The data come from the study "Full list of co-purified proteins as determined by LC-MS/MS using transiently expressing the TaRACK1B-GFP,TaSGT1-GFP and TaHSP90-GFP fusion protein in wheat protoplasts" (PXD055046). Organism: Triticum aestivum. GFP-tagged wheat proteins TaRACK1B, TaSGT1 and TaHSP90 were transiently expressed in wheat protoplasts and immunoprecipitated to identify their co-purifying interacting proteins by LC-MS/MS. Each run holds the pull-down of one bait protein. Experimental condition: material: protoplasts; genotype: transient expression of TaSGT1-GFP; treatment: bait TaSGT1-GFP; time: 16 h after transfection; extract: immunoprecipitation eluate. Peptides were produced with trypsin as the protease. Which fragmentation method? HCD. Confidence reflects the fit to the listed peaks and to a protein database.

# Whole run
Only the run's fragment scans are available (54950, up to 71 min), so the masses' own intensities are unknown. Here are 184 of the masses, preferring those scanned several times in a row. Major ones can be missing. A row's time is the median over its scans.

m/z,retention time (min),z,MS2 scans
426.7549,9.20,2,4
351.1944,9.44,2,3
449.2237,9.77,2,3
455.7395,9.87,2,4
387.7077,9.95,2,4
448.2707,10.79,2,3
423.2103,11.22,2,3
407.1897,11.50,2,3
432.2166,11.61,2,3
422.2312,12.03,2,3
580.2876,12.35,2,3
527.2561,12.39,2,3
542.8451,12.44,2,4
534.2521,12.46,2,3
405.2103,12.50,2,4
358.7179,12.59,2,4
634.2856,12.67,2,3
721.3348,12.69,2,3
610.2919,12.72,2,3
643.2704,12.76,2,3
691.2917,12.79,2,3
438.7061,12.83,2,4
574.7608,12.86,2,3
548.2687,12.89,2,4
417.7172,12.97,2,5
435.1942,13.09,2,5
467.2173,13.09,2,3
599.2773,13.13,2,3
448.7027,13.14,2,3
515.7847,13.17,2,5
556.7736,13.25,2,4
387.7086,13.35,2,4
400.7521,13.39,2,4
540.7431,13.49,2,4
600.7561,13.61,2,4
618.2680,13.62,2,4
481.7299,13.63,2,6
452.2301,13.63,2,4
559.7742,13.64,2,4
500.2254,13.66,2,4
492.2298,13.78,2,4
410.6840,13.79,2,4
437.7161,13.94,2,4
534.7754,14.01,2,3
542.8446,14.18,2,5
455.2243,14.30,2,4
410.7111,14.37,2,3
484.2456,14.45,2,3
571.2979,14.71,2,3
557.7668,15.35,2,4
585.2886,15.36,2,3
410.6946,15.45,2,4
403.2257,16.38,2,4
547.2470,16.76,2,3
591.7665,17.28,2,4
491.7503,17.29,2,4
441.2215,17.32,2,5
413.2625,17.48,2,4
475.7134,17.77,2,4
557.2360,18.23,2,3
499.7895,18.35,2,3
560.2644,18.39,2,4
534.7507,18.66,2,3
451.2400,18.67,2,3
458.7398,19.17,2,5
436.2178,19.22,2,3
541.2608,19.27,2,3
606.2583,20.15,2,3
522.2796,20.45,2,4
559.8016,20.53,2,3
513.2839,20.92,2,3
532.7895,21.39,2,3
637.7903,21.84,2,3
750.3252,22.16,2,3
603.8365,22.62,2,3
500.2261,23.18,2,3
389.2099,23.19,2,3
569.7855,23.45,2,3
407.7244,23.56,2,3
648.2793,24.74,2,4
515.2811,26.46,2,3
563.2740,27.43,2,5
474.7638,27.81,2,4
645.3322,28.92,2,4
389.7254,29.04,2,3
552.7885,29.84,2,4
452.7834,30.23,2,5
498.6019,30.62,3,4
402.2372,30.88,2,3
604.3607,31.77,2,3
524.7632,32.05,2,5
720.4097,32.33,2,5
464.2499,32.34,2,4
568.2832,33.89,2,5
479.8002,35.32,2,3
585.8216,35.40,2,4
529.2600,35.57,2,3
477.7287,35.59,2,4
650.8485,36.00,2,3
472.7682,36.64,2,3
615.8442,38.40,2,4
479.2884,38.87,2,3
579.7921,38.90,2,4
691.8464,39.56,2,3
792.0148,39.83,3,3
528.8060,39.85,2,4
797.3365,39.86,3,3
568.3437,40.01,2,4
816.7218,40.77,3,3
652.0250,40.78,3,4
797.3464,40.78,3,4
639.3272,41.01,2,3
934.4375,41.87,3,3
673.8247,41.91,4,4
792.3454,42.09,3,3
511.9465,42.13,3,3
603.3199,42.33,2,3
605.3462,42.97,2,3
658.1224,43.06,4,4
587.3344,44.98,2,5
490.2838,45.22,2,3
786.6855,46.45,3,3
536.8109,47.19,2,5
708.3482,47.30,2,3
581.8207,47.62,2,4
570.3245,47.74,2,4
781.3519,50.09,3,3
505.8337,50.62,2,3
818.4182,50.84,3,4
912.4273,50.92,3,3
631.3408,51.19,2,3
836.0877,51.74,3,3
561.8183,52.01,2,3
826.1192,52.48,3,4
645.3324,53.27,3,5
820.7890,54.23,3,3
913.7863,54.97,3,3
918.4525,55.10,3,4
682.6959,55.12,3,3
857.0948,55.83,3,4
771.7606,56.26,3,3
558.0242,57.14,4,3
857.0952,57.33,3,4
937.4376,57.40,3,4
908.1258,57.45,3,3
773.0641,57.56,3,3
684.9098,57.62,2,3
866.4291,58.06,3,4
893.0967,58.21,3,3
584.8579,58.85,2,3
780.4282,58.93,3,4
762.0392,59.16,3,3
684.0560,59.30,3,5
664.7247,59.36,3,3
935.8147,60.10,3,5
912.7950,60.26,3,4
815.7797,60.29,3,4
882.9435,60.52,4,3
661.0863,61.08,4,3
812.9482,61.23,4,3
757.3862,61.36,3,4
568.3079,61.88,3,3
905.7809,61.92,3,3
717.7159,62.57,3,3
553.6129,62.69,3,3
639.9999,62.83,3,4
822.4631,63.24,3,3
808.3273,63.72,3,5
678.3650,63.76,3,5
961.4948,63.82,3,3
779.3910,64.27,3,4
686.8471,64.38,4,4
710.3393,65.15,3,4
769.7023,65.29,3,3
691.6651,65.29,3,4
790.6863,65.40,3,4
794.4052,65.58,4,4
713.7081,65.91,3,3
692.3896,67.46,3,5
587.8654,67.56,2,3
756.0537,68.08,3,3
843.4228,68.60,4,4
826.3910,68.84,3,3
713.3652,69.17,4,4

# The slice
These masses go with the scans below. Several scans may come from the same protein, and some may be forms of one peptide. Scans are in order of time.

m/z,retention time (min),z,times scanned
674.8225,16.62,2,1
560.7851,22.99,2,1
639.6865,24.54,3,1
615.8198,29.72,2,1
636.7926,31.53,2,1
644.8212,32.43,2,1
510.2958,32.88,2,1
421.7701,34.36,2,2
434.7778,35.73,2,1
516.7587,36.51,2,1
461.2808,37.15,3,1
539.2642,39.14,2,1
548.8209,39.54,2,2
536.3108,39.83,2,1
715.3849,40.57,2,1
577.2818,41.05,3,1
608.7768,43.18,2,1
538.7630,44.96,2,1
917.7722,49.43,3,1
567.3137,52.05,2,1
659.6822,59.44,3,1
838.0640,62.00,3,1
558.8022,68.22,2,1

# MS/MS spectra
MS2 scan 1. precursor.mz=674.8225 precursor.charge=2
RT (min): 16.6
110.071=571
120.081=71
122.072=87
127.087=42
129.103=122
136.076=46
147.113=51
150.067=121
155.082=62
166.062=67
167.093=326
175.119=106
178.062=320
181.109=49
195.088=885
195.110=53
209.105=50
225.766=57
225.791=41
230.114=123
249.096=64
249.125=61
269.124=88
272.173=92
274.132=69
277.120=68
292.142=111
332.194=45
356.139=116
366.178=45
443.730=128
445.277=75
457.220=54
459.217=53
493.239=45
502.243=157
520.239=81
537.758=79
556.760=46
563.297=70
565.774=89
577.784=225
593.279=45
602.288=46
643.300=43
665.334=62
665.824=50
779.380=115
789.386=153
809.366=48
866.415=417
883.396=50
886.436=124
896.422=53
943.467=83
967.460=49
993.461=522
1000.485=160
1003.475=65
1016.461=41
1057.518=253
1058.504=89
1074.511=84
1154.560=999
Candidate peptides:
1. GHPGGGPPEYQPR - high, 99%
Source protein: Uncharacterized protein (CFC21_032383, A0A9R1JIY4)
Fragment annotation:
175.119 → y1
272.173 → y2
563.297 → y4
789.386 → y6
886.436 → y7
443.730 → y7 2+
943.467 → y8
1000.485 → y9
1057.518 → y10
1154.560 → y11
577.784 → y11 2+
195.088 → b2
292.142 → b3
274.132 → b3-H2O
167.093 → a2
665.824 → prec-H2O 2+
127.087 → internal PG-CO
155.082 → internal PG
269.124 → internal PGGG
366.178 → internal PGGGP
110.071 → immonium H
136.076 → immonium Y
Likely interfering peptide: FEAHSNQQFSR, charge 2, m/z 675.81; its peaks: b2 277.120, y5 665.334, y6 779.380, y7 866.415, y8 1003.475, y9 1074.511

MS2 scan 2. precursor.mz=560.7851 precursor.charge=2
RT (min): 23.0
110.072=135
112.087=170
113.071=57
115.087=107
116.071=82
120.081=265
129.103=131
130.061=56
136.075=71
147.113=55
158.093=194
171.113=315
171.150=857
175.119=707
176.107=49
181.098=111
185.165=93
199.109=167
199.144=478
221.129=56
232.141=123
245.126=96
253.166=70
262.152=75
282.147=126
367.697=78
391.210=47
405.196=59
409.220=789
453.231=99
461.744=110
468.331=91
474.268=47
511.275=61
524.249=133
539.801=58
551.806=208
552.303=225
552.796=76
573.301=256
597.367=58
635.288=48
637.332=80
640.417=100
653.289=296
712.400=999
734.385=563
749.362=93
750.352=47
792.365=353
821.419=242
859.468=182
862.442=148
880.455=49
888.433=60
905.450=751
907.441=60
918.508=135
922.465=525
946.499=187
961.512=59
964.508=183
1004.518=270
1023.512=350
Candidate peptides:
1. PTTSPYLEGR - high, 99%
Source protein: Plastid lipid-associated protein/fibrillin conserved domain-containing protein (LOC123054762, A0A3B6DLF1)
Fragment annotation:
175.119 → y1
232.141 → y2
474.268 → y4
637.332 → y5
734.385 → y6
367.697 → y6 2+
821.419 → y7
922.465 → y8
1023.512 → y9
199.109 → b2
158.093 → y1-NH3
181.098 → b2-H2O
282.147 → b3-H2O
171.113 → a2
112.087 → immonium R-NH3
136.075 → immonium Y

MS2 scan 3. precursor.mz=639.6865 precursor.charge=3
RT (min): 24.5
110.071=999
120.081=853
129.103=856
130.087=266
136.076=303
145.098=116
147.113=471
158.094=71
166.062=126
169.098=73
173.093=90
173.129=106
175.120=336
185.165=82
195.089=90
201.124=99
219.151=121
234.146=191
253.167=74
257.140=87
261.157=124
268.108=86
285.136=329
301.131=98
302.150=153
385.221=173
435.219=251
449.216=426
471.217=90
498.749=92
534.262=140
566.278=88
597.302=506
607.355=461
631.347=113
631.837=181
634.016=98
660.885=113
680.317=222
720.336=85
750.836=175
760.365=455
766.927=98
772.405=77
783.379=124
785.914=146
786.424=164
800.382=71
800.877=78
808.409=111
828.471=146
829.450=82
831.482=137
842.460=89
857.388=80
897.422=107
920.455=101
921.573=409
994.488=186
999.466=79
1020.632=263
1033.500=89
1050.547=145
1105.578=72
Candidate peptides:
1. IRDPDYHVALRPHLSK - high, 99%
Source protein: phosphoenolpyruvate carboxylase (LOC543328, A0A3B6LL76)
Fragment annotation:
147.113 → y1
234.146 → y2
921.573 → y8
1020.632 → y9
660.885 → y11 2+
766.927 → y13 2+
385.221 → b3
597.302 → b5
760.365 → b6
897.422 → b7
449.216 → b7 2+
498.749 → b8 2+
785.914 → b13 2+
842.460 → b14 2+
129.103 → y1-H2O
130.087 → y1-NH3
253.167 → b2-NH3
634.016 → prec-NH3 3+
173.129 → internal LS-CO
201.124 → internal LS
301.131 → internal YH
110.071 → immonium H
136.076 → immonium Y

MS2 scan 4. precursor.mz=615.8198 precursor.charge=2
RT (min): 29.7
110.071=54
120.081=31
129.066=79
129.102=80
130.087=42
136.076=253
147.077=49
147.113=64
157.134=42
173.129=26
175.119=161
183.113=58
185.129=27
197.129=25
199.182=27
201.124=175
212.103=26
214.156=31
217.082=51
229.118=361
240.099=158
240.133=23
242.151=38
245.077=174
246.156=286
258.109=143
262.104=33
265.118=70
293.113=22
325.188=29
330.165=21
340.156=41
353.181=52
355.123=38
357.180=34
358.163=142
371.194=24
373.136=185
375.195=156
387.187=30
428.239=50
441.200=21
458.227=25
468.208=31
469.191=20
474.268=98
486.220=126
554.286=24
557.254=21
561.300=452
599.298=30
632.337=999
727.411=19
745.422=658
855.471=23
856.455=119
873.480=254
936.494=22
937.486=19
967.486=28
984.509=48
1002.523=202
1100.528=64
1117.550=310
Candidate peptides:
1. IDEQLASVEAR - high, 99%
Source protein: Uncharacterized protein (CFC21_032383, A0A9R1JIY4)
Fragment annotation:
175.119 → y1
246.156 → y2
375.195 → y3
474.268 → y4
561.300 → y5
632.337 → y6
745.422 → y7
873.480 → y8
1002.523 → y9
1117.550 → y10
229.118 → b2
358.163 → b3
486.220 → b4
727.411 → y7-H2O
855.471 → y8-H2O
428.239 → y8-H2O 2+
984.509 → y9-H2O
1100.528 → y10-NH3
468.208 → b4-H2O
469.191 → b4-NH3
201.124 → a2
330.165 → a3
458.227 → a4
157.134 → internal LA-CO
185.129 → internal LA
214.156 → internal QL-CO
217.082 → internal DE-CO
240.099 → internal EQ-H2O
242.151 → internal QL
245.077 → internal DE
258.109 → internal EQ
353.181 → internal EQL-H2O
355.123 → internal DEQ-H2O
371.194 → internal EQL
373.136 → internal DEQ
387.187 → internal ASVE

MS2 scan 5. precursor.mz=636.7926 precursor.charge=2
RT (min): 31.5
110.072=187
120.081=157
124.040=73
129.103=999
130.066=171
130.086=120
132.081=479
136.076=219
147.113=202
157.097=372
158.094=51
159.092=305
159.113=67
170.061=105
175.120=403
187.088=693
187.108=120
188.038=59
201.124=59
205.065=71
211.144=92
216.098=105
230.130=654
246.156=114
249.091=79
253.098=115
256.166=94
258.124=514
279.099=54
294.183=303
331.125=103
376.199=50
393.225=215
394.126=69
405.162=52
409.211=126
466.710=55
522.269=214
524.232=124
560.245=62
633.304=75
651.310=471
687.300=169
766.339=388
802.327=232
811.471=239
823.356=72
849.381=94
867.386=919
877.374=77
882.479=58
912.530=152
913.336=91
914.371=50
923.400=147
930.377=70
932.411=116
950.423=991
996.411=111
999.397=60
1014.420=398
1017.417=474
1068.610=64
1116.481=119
Candidate peptides:
1. GVVSQDYDDFK - high, 99%
Source protein: EndoU domain-containing protein (LOC123189959, A0A3B6B2K0)
Fragment annotation:
147.113 → y1
294.183 → y2
409.211 → y3
524.232 → y4
687.300 → y5
802.327 → y6
930.377 → y7
1017.417 → y8
1116.481 → y9
157.097 → b2
256.166 → b3
130.086 → y1-NH3
999.397 → y8-H2O
129.103 → a2
331.125 → internal SQD
394.126 → internal DYD
120.081 → immonium F
136.076 → immonium Y
Likely interfering peptide: AWM(ox)TDEEFAR, charge 2, m/z 636.27; its peaks: y1 175.120, y2 246.156, b2 258.124, y3 393.225, b3 405.162, y4 522.269, y5 651.310, y6 766.339, y7 867.386, y8 1014.420

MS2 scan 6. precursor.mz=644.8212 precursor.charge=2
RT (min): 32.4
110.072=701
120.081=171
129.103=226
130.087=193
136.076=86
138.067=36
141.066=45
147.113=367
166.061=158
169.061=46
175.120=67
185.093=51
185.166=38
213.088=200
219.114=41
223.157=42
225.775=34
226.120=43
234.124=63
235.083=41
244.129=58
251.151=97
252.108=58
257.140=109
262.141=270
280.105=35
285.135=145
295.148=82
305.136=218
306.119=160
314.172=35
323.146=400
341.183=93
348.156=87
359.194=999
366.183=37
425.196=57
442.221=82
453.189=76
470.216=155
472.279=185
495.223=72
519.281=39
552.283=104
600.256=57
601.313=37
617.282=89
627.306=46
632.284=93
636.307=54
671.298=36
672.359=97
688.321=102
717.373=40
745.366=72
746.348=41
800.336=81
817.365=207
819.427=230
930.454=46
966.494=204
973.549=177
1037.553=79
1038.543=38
Candidate peptides:
1. ANHFFAELPDK - high, 99%
Source protein: Uncharacterized protein (CFC21_032383, A0A9R1JIY4)
Fragment annotation:
147.113 → y1
262.141 → y2
359.194 → y3
472.279 → y4
672.359 → y6
819.427 → y7
966.494 → y8
552.283 → y9 2+
323.146 → b3
470.216 → b4
617.282 → b5
688.321 → b6
817.365 → b7
930.454 → b8
129.103 → y1-H2O
130.087 → y1-NH3
244.129 → y2-H2O
341.183 → y3-H2O
169.061 → b2-NH3
305.136 → b3-H2O
306.119 → b3-NH3
453.189 → b4-NH3
600.256 → b5-NH3
671.298 → b6-NH3
800.336 → b7-NH3
442.221 → a4
636.307 → prec-NH3 2+
185.093 → internal PD-CO
213.088 → internal PD
219.114 → internal FA
252.108 → internal NH
257.140 → internal HF-CO
285.135 → internal HF
314.172 → internal AEL
348.156 → internal FAE
366.183 → internal FFA
495.223 → internal FFAE
110.072 → immonium H
120.081 → immonium F

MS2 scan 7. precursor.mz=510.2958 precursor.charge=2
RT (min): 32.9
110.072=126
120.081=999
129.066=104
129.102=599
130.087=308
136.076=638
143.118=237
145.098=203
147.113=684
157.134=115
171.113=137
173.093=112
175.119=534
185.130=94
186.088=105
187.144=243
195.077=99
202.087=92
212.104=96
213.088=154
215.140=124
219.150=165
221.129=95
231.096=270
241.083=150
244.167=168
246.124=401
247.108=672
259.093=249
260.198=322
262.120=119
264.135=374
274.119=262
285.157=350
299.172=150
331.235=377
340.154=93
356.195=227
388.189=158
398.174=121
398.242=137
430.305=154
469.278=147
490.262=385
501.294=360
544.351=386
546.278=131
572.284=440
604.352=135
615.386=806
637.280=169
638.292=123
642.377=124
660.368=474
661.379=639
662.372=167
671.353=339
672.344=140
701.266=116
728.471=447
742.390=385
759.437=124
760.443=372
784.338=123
Candidate peptides:
1. QYLANVALK - high, 99%
Source protein: Uncharacterized protein (CFC21_032383, A0A9R1JIY4)
Fragment annotation:
147.113 → y1
260.198 → y2
331.235 → y3
430.305 → y4
544.351 → y5
615.386 → y6
728.471 → y7
129.102 → y1-H2O
130.087 → y1-NH3
274.119 → b2-H2O
388.189 → b3-NH3
572.284 → b5-H2O
671.353 → b6-H2O
672.344 → b6-NH3
742.390 → b7-H2O
264.135 → a2
501.294 → prec-H2O 2+
285.157 → internal ANV
299.172 → internal LAN
356.195 → internal ANVA
398.242 → internal LANV
136.076 → immonium Y

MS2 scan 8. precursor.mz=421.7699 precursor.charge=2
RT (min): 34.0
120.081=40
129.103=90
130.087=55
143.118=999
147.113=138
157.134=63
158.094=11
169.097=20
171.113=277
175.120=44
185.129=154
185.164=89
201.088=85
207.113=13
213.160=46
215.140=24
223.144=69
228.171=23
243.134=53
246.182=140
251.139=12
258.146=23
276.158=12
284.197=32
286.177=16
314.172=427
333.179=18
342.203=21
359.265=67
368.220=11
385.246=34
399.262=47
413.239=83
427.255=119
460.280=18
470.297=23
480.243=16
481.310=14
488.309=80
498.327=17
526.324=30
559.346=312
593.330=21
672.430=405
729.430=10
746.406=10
Candidate peptides:
1. AVIAELVK - high, 99%
Source protein: Uncharacterized protein (CFC21_032383, A0A9R1JIY4)
Fragment annotation:
147.113 → y1
246.182 → y2
359.265 → y3
488.309 → y4
559.346 → y5
672.430 → y6
171.113 → b2
284.197 → b3
129.103 → y1-H2O
130.087 → y1-NH3
228.171 → y2-H2O
470.297 → y4-H2O
143.118 → a2
157.134 → internal IA-CO
185.129 → internal IA
185.164 → internal VI-CO
201.088 → internal AE
213.160 → internal VI
215.140 → internal EL-CO
243.134 → internal EL
314.172 → internal IAE
342.203 → internal ELV
413.239 → internal VIAE
427.255 → internal IAEL

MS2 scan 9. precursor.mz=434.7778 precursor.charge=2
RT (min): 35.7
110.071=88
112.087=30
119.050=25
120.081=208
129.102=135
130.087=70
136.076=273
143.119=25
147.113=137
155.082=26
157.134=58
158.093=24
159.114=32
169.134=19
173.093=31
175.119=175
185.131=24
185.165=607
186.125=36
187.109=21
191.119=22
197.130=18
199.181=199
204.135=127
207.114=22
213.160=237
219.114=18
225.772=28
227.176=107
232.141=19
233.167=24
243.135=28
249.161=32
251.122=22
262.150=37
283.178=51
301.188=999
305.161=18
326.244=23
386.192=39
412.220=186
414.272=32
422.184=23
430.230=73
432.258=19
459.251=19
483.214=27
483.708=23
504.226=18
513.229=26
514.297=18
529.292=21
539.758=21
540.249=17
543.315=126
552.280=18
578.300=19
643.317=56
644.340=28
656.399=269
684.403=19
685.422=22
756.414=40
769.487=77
Candidate peptides:
1. VLLLEPGK - high, 99%
Source protein: Chalcone synthase (CFC21_095910, A0A9R1LR29)
Fragment annotation:
147.113 → y1
204.135 → y2
301.188 → y3
430.230 → y4
543.315 → y5
656.399 → y6
769.487 → y7
213.160 → b2
326.244 → b3
129.102 → y1-H2O
130.087 → y1-NH3
186.125 → y2-H2O
187.109 → y2-NH3
283.178 → y3-H2O
412.220 → y4-H2O
185.165 → a2
155.082 → internal PG
199.181 → internal LL-CO
227.176 → internal LL
243.135 → internal LE

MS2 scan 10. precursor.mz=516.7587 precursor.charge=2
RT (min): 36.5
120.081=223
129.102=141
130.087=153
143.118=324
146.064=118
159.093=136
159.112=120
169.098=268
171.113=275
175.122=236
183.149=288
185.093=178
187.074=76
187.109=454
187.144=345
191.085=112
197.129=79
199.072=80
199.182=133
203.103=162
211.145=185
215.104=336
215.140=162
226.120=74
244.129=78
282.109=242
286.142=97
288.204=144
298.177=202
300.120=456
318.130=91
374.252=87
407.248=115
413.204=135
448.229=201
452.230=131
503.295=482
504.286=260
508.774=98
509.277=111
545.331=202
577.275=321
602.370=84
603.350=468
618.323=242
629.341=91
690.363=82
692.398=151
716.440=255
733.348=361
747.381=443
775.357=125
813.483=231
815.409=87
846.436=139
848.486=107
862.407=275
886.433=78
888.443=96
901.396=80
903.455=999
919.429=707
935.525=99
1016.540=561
Candidate peptides:
1. LGDGLESWR - high, 99%
Source protein: Uncharacterized protein (CFC21_032383, A0A9R1JIY4)
Fragment annotation:
175.122 → y1
448.229 → y3
577.275 → y4
690.363 → y5
747.381 → y6
862.407 → y7
919.429 → y8
171.113 → b2
286.142 → b3
143.118 → a2
159.093 → immonium W
Likely interfering peptide: VDTTILGLDDERAK, charge 3, m/z 515.94; its peaks: b2 215.104, y3 374.252, y4 503.295, y5 618.323, y6 733.348, y7 846.436, y8 903.455, y9 1016.540

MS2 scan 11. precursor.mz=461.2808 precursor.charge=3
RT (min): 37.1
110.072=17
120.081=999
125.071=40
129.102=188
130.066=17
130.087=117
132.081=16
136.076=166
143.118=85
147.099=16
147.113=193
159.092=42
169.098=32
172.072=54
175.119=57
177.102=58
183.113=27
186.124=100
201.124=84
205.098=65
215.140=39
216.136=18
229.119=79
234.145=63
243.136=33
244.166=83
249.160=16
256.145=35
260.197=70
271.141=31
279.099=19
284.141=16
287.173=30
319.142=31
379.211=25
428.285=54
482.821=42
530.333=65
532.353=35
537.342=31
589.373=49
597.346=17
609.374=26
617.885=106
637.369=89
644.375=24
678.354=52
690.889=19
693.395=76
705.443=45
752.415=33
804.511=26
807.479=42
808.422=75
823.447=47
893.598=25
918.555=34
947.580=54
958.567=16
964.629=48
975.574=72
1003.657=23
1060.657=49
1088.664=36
Candidate peptides:
1. FGNVAVRPLPALK - high, 99%
Source protein: Uncharacterized protein (CFC21_032383, A0A9R1JIY4)
Fragment annotation:
147.113 → y1
260.197 → y2
428.285 → y4
893.598 → y8
964.629 → y9
482.821 → y9 2+
532.353 → y10 2+
589.373 → y11 2+
617.885 → y12 2+
205.098 → b2
319.142 → b3
129.102 → y1-H2O
130.087 → y1-NH3
609.374 → y12-NH3 2+
823.447 → b8-H2O
177.102 → a2
169.098 → internal PA
172.072 → internal GN
271.141 → internal GNV
120.081 → immonium F

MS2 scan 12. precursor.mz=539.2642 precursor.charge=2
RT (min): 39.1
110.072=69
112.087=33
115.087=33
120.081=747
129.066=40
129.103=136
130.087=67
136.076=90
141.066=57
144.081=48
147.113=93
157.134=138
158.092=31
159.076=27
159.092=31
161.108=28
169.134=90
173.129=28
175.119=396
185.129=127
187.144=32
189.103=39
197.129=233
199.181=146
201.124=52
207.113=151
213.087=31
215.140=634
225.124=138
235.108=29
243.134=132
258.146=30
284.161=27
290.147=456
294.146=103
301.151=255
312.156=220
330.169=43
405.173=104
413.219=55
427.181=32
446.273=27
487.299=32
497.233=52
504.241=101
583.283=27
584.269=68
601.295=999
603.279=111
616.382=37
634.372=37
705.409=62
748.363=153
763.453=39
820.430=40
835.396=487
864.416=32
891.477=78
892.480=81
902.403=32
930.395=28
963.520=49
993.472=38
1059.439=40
Candidate peptides:
1. ELSFPVDDR - high, 99%
Source protein: Uncharacterized protein (CFC21_032383, A0A9R1JIY4)
Fragment annotation:
175.119 → y1
290.147 → y2
405.173 → y3
504.241 → y4
601.295 → y5
301.151 → y5 2+
748.363 → y6
835.396 → y7
243.134 → b2
330.169 → b3
158.092 → y1-NH3
583.283 → y5-H2O
584.269 → y5-NH3
225.124 → b2-H2O
312.156 → b3-H2O
215.140 → a2
169.134 → internal PV-CO
173.129 → internal LS-CO
197.129 → internal PV
201.124 → internal LS
207.113 → internal SF-CO
235.108 → internal SF
427.181 → internal PVDD
112.087 → immonium R-NH3
120.081 → immonium F

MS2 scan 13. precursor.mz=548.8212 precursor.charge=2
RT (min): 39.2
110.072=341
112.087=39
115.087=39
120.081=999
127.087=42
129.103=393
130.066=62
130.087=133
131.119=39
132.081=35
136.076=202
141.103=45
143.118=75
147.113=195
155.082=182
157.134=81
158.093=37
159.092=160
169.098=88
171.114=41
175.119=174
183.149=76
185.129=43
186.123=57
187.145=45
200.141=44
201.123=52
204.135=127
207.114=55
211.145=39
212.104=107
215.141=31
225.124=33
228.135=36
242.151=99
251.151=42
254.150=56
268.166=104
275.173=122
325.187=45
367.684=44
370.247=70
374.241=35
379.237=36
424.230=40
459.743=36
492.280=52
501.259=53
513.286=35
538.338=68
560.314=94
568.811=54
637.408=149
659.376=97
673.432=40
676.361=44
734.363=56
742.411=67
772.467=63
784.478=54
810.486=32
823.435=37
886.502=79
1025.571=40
Candidate peptides:
1. LPNLVADNIK - high, 99%
Source protein: Chalcone synthase (CFC21_095910, A0A9R1LR29)
Fragment annotation:
147.113 → y1
374.241 → y3
659.376 → y6
772.467 → y7
886.502 → y8
492.280 → y9 2+
211.145 → b2
325.187 → b3
129.103 → y1-H2O
130.087 → y1-NH3
183.149 → a2

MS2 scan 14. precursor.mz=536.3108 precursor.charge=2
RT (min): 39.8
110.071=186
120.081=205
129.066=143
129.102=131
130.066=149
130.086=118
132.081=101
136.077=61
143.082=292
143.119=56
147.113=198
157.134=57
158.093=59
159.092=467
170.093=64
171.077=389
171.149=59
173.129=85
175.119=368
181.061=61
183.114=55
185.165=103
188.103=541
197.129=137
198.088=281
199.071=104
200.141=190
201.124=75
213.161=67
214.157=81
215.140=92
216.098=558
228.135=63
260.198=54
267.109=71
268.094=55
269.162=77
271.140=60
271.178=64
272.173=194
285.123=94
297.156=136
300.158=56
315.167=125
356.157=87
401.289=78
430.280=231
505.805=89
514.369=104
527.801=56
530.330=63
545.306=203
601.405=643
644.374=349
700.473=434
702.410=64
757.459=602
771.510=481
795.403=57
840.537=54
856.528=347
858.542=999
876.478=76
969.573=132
Candidate peptides:
1. NTVLVDALAR - high, 99%
Source protein: Uncharacterized protein (CFC21_032383, A0A9R1JIY4)
Fragment annotation:
175.119 → y1
430.280 → y4
545.306 → y5
644.374 → y6
757.459 → y7
856.528 → y8
216.098 → b2
315.167 → b3
158.093 → y1-NH3
198.088 → b2-H2O
199.071 → b2-NH3
297.156 → b3-H2O
188.103 → a2
527.801 → prec-NH3 2+
300.158 → internal DAL

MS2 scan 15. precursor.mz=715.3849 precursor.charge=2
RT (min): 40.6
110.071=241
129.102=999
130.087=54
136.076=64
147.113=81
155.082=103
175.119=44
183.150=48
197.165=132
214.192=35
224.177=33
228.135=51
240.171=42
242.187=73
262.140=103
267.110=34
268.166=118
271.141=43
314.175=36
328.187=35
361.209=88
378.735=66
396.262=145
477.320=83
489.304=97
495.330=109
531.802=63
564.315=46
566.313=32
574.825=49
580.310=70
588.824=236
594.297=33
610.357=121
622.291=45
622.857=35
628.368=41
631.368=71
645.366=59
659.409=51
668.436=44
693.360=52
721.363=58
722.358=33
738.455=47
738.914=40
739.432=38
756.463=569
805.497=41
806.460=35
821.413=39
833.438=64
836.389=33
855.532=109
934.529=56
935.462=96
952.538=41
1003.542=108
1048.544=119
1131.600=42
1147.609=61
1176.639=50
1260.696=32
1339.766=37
Candidate peptides:
1. GLGAQGIELSETVR - fairly high, 90%
Source protein: Conserved oligomeric Golgi complex subunit 7 (LOC123164023, A0A3B6TWY3)
Fragment annotation:
175.119 → y1
833.438 → y7
1003.542 → y9
1131.600 → y10
228.135 → b3
580.310 → b7-NH3
Likely interfering peptide: KIVDVLHEQNIVPGIKVDK, charge 3, m/z 715.42; its peaks: y1 147.113, b2 242.187, y2 262.140, y3 361.209, y4 489.304, y6 659.409, b6 668.436, y7 756.463, b7 805.497, y8 855.532, b10 1176.639, y12 1339.766

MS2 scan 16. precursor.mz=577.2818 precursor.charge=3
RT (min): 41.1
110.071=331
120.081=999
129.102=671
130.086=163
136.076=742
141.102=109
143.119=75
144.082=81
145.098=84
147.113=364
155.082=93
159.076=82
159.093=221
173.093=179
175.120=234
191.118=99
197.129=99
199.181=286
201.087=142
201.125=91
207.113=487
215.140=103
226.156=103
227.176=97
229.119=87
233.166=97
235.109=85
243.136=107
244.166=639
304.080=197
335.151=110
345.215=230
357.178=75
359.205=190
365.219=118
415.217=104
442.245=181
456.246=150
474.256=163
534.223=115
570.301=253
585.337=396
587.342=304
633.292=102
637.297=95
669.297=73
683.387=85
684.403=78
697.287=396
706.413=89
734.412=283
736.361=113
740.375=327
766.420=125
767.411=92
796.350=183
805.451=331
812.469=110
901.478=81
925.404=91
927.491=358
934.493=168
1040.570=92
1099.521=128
Candidate peptides:
1. M(ox)KEEYVEAFLETPK - high, 99%
Source protein: Plastid lipid-associated protein/fibrillin conserved domain-containing protein (LOC123054762, A0A3B6DLF1)
Fragment annotation:
147.113 → y1
244.166 → y2
345.215 → y3
474.256 → y4
587.342 → y5
734.412 → y6
805.451 → y7
934.493 → y8
534.223 → b4
697.287 → b5
796.350 → b6
925.404 → b7
129.102 → y1-H2O
130.086 → y1-NH3
226.156 → y2-H2O
456.246 → y4-H2O
229.119 → y4-NH3 2+
633.292 → b5-CH4SO
669.297 → a5
173.093 → internal EA-CO
201.087 → internal EA
215.140 → internal LE-CO
243.136 → internal LE
120.081 → immonium F
136.076 → immonium Y

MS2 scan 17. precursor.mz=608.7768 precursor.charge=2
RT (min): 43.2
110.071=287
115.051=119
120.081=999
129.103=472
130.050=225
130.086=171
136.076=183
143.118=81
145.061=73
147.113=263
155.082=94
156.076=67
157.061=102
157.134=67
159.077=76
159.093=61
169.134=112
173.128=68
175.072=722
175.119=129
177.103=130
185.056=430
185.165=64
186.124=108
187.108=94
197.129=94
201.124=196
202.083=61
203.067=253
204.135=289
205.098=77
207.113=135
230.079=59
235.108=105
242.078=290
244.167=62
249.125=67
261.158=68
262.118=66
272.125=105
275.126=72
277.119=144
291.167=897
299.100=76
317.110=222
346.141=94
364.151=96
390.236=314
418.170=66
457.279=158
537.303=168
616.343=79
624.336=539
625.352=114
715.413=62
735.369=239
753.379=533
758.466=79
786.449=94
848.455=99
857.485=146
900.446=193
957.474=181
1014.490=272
Candidate peptides:
1. DSGGFESFVSGK - high, 99%
Source protein: Plastid lipid-associated protein/fibrillin conserved domain-containing protein (LOC123054762, A0A3B6DLF1)
Fragment annotation:
147.113 → y1
204.135 → y2
291.167 → y3
390.236 → y4
537.303 → y5
624.336 → y6
753.379 → y7
900.446 → y8
957.474 → y9
1014.490 → y10
203.067 → b2
317.110 → b4
129.103 → y1-H2O
130.086 → y1-NH3
186.124 → y2-H2O
187.108 → y2-NH3
735.369 → y7-H2O
185.056 → b2-H2O
242.078 → b3-H2O
299.100 → b4-H2O
175.072 → a2
115.051 → internal GG
145.061 → internal SG
177.103 → internal GF-CO
202.083 → internal SGG
205.098 → internal GF
207.113 → internal SF-CO
235.108 → internal SF
249.125 → internal FE-CO
262.118 → internal GGF
277.119 → internal FE
346.141 → internal FES-H2O
364.151 → internal FES
120.081 → immonium F

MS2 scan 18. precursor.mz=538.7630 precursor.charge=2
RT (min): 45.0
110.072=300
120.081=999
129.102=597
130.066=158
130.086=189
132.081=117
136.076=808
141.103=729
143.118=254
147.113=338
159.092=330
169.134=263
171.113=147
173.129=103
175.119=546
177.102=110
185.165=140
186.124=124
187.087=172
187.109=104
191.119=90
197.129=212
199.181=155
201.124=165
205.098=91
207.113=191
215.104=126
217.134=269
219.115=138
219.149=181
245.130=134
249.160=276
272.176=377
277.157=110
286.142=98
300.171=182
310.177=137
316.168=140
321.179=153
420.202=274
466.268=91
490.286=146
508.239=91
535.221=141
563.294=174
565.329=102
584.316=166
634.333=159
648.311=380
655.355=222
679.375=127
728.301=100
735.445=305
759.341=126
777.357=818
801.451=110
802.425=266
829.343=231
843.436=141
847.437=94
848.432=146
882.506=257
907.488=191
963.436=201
Candidate peptides:
1. LWELDMNR - high, 99%
Source protein: EndoU domain-containing protein (LOC123189959, A0A3B6B2K0)
Fragment annotation:
175.119 → y1
420.202 → y3
648.311 → y5
777.357 → y6
963.436 → y7
300.171 → b2
759.341 → y6-H2O
272.176 → a2
159.092 → immonium W

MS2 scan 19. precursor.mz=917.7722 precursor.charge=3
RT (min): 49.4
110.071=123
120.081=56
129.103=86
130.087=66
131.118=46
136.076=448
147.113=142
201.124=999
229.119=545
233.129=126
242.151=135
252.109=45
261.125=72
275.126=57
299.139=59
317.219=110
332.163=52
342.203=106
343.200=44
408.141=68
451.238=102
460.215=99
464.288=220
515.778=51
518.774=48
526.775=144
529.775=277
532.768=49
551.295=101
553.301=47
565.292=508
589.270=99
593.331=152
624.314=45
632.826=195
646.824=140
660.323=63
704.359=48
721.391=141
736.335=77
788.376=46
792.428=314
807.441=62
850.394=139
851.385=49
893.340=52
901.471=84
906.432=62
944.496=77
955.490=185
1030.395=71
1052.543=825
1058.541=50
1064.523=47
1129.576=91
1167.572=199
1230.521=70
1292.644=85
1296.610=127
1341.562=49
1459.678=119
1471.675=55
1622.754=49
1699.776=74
Candidate peptides:
1. DILQTVHHNAYYEDPYAQEFGIK - high, 99%
Source protein: Uncharacterized protein (CFC21_032383, A0A9R1JIY4)
Fragment annotation:
147.113 → y1
317.219 → y3
464.288 → y4
593.331 → y5
721.391 → y6
792.428 → y7
955.490 → y8
1052.543 → y9
526.775 → y9 2+
1167.572 → y10
1296.610 → y11
1459.678 → y12
1622.754 → y13
229.119 → b2
342.203 → b3
807.441 → b7
944.496 → b8
1058.541 → b9
529.775 → b9 2+
1129.576 → b10
565.292 → b10 2+
1292.644 → b11
646.824 → b11 2+
1699.776 → b14
850.394 → b14 2+
129.103 → y1-H2O
130.087 → y1-NH3
704.359 → y6-NH3
553.301 → b5-H2O
201.124 → a2
233.129 → internal PY-CO
242.151 → internal LQ
252.109 → internal HN
261.125 → internal PY
275.126 → internal HH
332.163 → internal PYA
343.200 → internal LQT
408.141 → internal YED
736.335 → internal PYAQEF
110.071 → immonium H
120.081 → immonium F
136.076 → immonium Y

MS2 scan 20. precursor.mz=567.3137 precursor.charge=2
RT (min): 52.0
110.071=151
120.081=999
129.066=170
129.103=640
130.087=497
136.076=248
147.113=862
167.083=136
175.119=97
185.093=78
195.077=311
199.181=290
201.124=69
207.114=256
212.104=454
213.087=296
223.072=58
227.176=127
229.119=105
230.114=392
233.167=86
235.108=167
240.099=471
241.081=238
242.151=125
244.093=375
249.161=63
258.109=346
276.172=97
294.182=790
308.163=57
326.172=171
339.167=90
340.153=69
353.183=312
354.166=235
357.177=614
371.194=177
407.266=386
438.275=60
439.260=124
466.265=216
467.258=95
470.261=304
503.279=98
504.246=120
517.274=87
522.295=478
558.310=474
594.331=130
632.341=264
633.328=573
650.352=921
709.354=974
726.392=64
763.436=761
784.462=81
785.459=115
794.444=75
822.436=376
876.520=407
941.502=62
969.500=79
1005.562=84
Candidate peptides:
1. QELIQDLFK - high, 99%
Source protein: Uncharacterized protein (CFC21_032383, A0A9R1JIY4)
Fragment annotation:
147.113 → y1
294.182 → y2
407.266 → y3
522.295 → y4
650.352 → y5
763.436 → y6
876.520 → y7
1005.562 → y8
258.109 → b2
371.194 → b3
129.103 → y1-H2O
130.087 → y1-NH3
276.172 → y2-H2O
632.341 → y5-H2O
633.328 → y5-NH3
240.099 → b2-H2O
241.081 → b2-NH3
353.183 → b3-H2O
354.166 → b3-NH3
466.265 → b4-H2O
594.331 → b5-H2O
709.354 → b6-H2O
822.436 → b7-H2O
969.500 → b8-H2O
230.114 → a2
558.310 → prec-H2O 2+
199.181 → internal LI-CO
201.124 → internal DL-CO
227.176 → internal LI
229.119 → internal DL
242.151 → internal IQ
244.093 → internal QD
357.177 → internal IQD
470.261 → internal LIQD
504.246 → internal QDLF
120.081 → immonium F

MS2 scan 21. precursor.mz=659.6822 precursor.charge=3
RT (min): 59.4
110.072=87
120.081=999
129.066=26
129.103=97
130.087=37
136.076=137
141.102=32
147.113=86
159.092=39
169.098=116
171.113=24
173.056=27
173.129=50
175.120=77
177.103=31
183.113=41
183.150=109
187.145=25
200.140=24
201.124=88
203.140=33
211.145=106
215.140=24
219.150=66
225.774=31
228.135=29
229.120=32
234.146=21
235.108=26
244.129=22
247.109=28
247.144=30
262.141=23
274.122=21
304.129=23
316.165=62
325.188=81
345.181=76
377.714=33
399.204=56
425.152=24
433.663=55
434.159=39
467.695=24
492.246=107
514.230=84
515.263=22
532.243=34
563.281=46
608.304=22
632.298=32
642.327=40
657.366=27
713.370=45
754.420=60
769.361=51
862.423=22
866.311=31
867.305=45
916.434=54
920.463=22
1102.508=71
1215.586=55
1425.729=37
Candidate peptides:
1. GAVPLNPILWFHQAEER - high, 99%
Source protein: CCZ1/INTU/HSP4 first Longin domain-containing protein (A0A3B6KCB8)
Fragment annotation:
175.120 → y1
632.298 → y5
769.361 → y6
916.434 → y7
1102.508 → y8
1215.586 → y9
608.304 → y9 2+
1425.729 → y11
713.370 → y11 2+
129.066 → b2
228.135 → b3
325.188 → b4
200.140 → a3
171.113 → internal AV
183.150 → internal PL-CO
211.145 → internal PL
110.072 → immonium H
120.081 → immonium F
159.092 → immonium W

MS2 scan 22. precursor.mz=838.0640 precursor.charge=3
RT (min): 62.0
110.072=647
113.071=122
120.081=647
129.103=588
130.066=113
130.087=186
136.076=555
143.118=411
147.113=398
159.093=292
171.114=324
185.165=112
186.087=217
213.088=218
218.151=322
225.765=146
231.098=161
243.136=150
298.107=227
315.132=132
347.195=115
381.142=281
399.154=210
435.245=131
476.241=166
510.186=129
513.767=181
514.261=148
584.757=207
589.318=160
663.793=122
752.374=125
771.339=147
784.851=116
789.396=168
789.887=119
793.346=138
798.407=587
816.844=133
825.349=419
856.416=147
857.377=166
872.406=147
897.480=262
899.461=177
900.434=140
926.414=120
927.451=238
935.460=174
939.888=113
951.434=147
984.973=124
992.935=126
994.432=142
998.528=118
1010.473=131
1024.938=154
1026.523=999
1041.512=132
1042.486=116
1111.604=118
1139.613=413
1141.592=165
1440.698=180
Candidate peptides:
1. QGETEVSGFHNWIQFYLEEAK - high, 99%
Source protein: EndoU domain-containing protein (LOC123189959, A0A3B6B2K0)
Fragment annotation:
147.113 → y1
218.151 → y2
347.195 → y3
476.241 → y4
589.318 → y5
752.374 → y6
899.461 → y7
514.261 → y8 2+
1440.698 → y11
789.396 → y12 2+
186.087 → b2
315.132 → b3
129.103 → y1-H2O
130.087 → y1-NH3
1010.473 → y8-NH3
298.107 → b3-NH3
399.154 → b4-NH3
584.757 → b11-H2O 2+
872.406 → b15-NH3 2+
110.072 → immonium H
120.081 → immonium F
136.076 → immonium Y
159.093 → immonium W

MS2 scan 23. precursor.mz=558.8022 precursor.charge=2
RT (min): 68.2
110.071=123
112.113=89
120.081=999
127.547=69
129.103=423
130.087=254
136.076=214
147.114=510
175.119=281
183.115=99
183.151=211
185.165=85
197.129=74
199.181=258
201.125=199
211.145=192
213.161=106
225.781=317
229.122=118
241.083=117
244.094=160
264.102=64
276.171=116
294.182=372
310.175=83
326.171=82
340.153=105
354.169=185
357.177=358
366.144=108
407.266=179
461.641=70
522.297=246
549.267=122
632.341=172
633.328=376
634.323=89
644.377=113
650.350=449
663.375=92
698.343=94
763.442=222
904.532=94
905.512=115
Against scan 20, the neutral mass is about 17.02 Da lighter. The peaks in common include scan 20's y1, y2, y3, y4, y5 and y6. Shifted by that mass: that scan's b2 to 241.083, b3 to 354.169.
Candidate peptides:
1. (pyro)-QELIQDLFK - high, 99%
Source protein: Uncharacterized protein (CFC21_032383, A0A9R1JIY4)
Fragment annotation:
147.114 → y1
294.182 → y2
407.266 → y3
522.297 → y4
650.350 → y5
763.442 → y6
241.083 → b2
354.169 → b3
129.103 → y1-H2O
130.087 → y1-NH3
276.171 → y2-H2O
632.341 → y5-H2O
633.328 → y5-NH3
326.171 → a3
244.094 → internal QD
357.177 → internal IQD
120.081 → immonium F

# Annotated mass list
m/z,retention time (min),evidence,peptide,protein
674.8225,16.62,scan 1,GHPGGGPPEYQPR,Uncharacterized protein (A0A9R1JIY4)
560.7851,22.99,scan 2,PTTSPYLEGR,Plastid lipid-associated protein/fibrillin conserved domain-containing protein (A0A3B6DLF1)
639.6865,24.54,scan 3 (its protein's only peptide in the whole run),IRDPDYHVALRPHLSK,phosphoenolpyruvate carboxylase (A0A3B6LL76) (rests on one peptide)
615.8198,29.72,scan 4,IDEQLASVEAR,Uncharacterized protein (A0A9R1JIY4)
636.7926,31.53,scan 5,GVVSQDYDDFK,EndoU domain-containing protein (A0A3B6B2K0)
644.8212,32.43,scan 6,ANHFFAELPDK,Uncharacterized protein (A0A9R1JIY4)
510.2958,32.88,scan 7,QYLANVALK,Uncharacterized protein (A0A9R1JIY4)
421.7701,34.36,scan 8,AVIAELVK,Uncharacterized protein (A0A9R1JIY4)
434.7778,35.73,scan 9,VLLLEPGK,Chalcone synthase (A0A9R1LR29)
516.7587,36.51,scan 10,LGDGLESWR,Uncharacterized protein (A0A9R1JIY4)
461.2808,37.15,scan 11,FGNVAVRPLPALK,Uncharacterized protein (A0A9R1JIY4)
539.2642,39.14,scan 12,ELSFPVDDR,Uncharacterized protein (A0A9R1JIY4)
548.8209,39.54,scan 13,LPNLVADNIK,Chalcone synthase (A0A9R1LR29)
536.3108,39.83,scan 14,NTVLVDALAR,Uncharacterized protein (A0A9R1JIY4)
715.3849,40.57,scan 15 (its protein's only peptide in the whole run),GLGAQGIELSETVR,Conserved oligomeric Golgi complex subunit 7 (A0A3B6TWY3) (rests on one peptide)
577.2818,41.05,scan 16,M(ox)KEEYVEAFLETPK,Plastid lipid-associated protein/fibrillin conserved domain-containing protein (A0A3B6DLF1)
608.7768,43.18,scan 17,DSGGFESFVSGK,Plastid lipid-associated protein/fibrillin conserved domain-containing protein (A0A3B6DLF1)
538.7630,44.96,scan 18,LWELDMNR,EndoU domain-containing protein (A0A3B6B2K0)
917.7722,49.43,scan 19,DILQTVHHNAYYEDPYAQEFGIK,Uncharacterized protein (A0A9R1JIY4)
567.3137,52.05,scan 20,QELIQDLFK,Uncharacterized protein (A0A9R1JIY4)
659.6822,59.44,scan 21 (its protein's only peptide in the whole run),GAVPLNPILWFHQAEER,CCZ1/INTU/HSP4 first Longin domain-containing protein (A0A3B6KCB8) (rests on one peptide)
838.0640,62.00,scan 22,QGETEVSGFHNWIQFYLEEAK,EndoU domain-containing protein (A0A3B6B2K0)
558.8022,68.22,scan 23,(pyro)-QELIQDLFK,Uncharacterized protein (A0A9R1JIY4)

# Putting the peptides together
- Scans 1, 4, 6, 7, 8, 10, 11, 12, 14, 19, 20 and 23: 11 peptides of Uncharacterized protein (CFC21_032383, A0A9R1JIY4). These scans cover residues 126-138, 354-364, 385-392, 513-521, 609-617, 693-726, 881-889, 898-907, 963-971 and 1188-1200 of its 1210 residues.
- Scans 2, 16 and 17: 3 peptides of Plastid lipid-associated protein/fibrillin conserved domain-containing protein (LOC123054762, A0A3B6DLF1). These scans cover residues 69-80, 105-114 and 186-199 of its 293 residues.
- Scans 5, 18 and 22: 3 peptides of EndoU domain-containing protein (LOC123189959, A0A3B6B2K0). These scans cover residues 213-220, 314-324 and 360-380 of its 475 residues.
- Scans 9 and 13: 2 peptides of Chalcone synthase (CFC21_095910, A0A9R1LR29). These scans cover residues 275-284 and 321-328 of its 394 residues.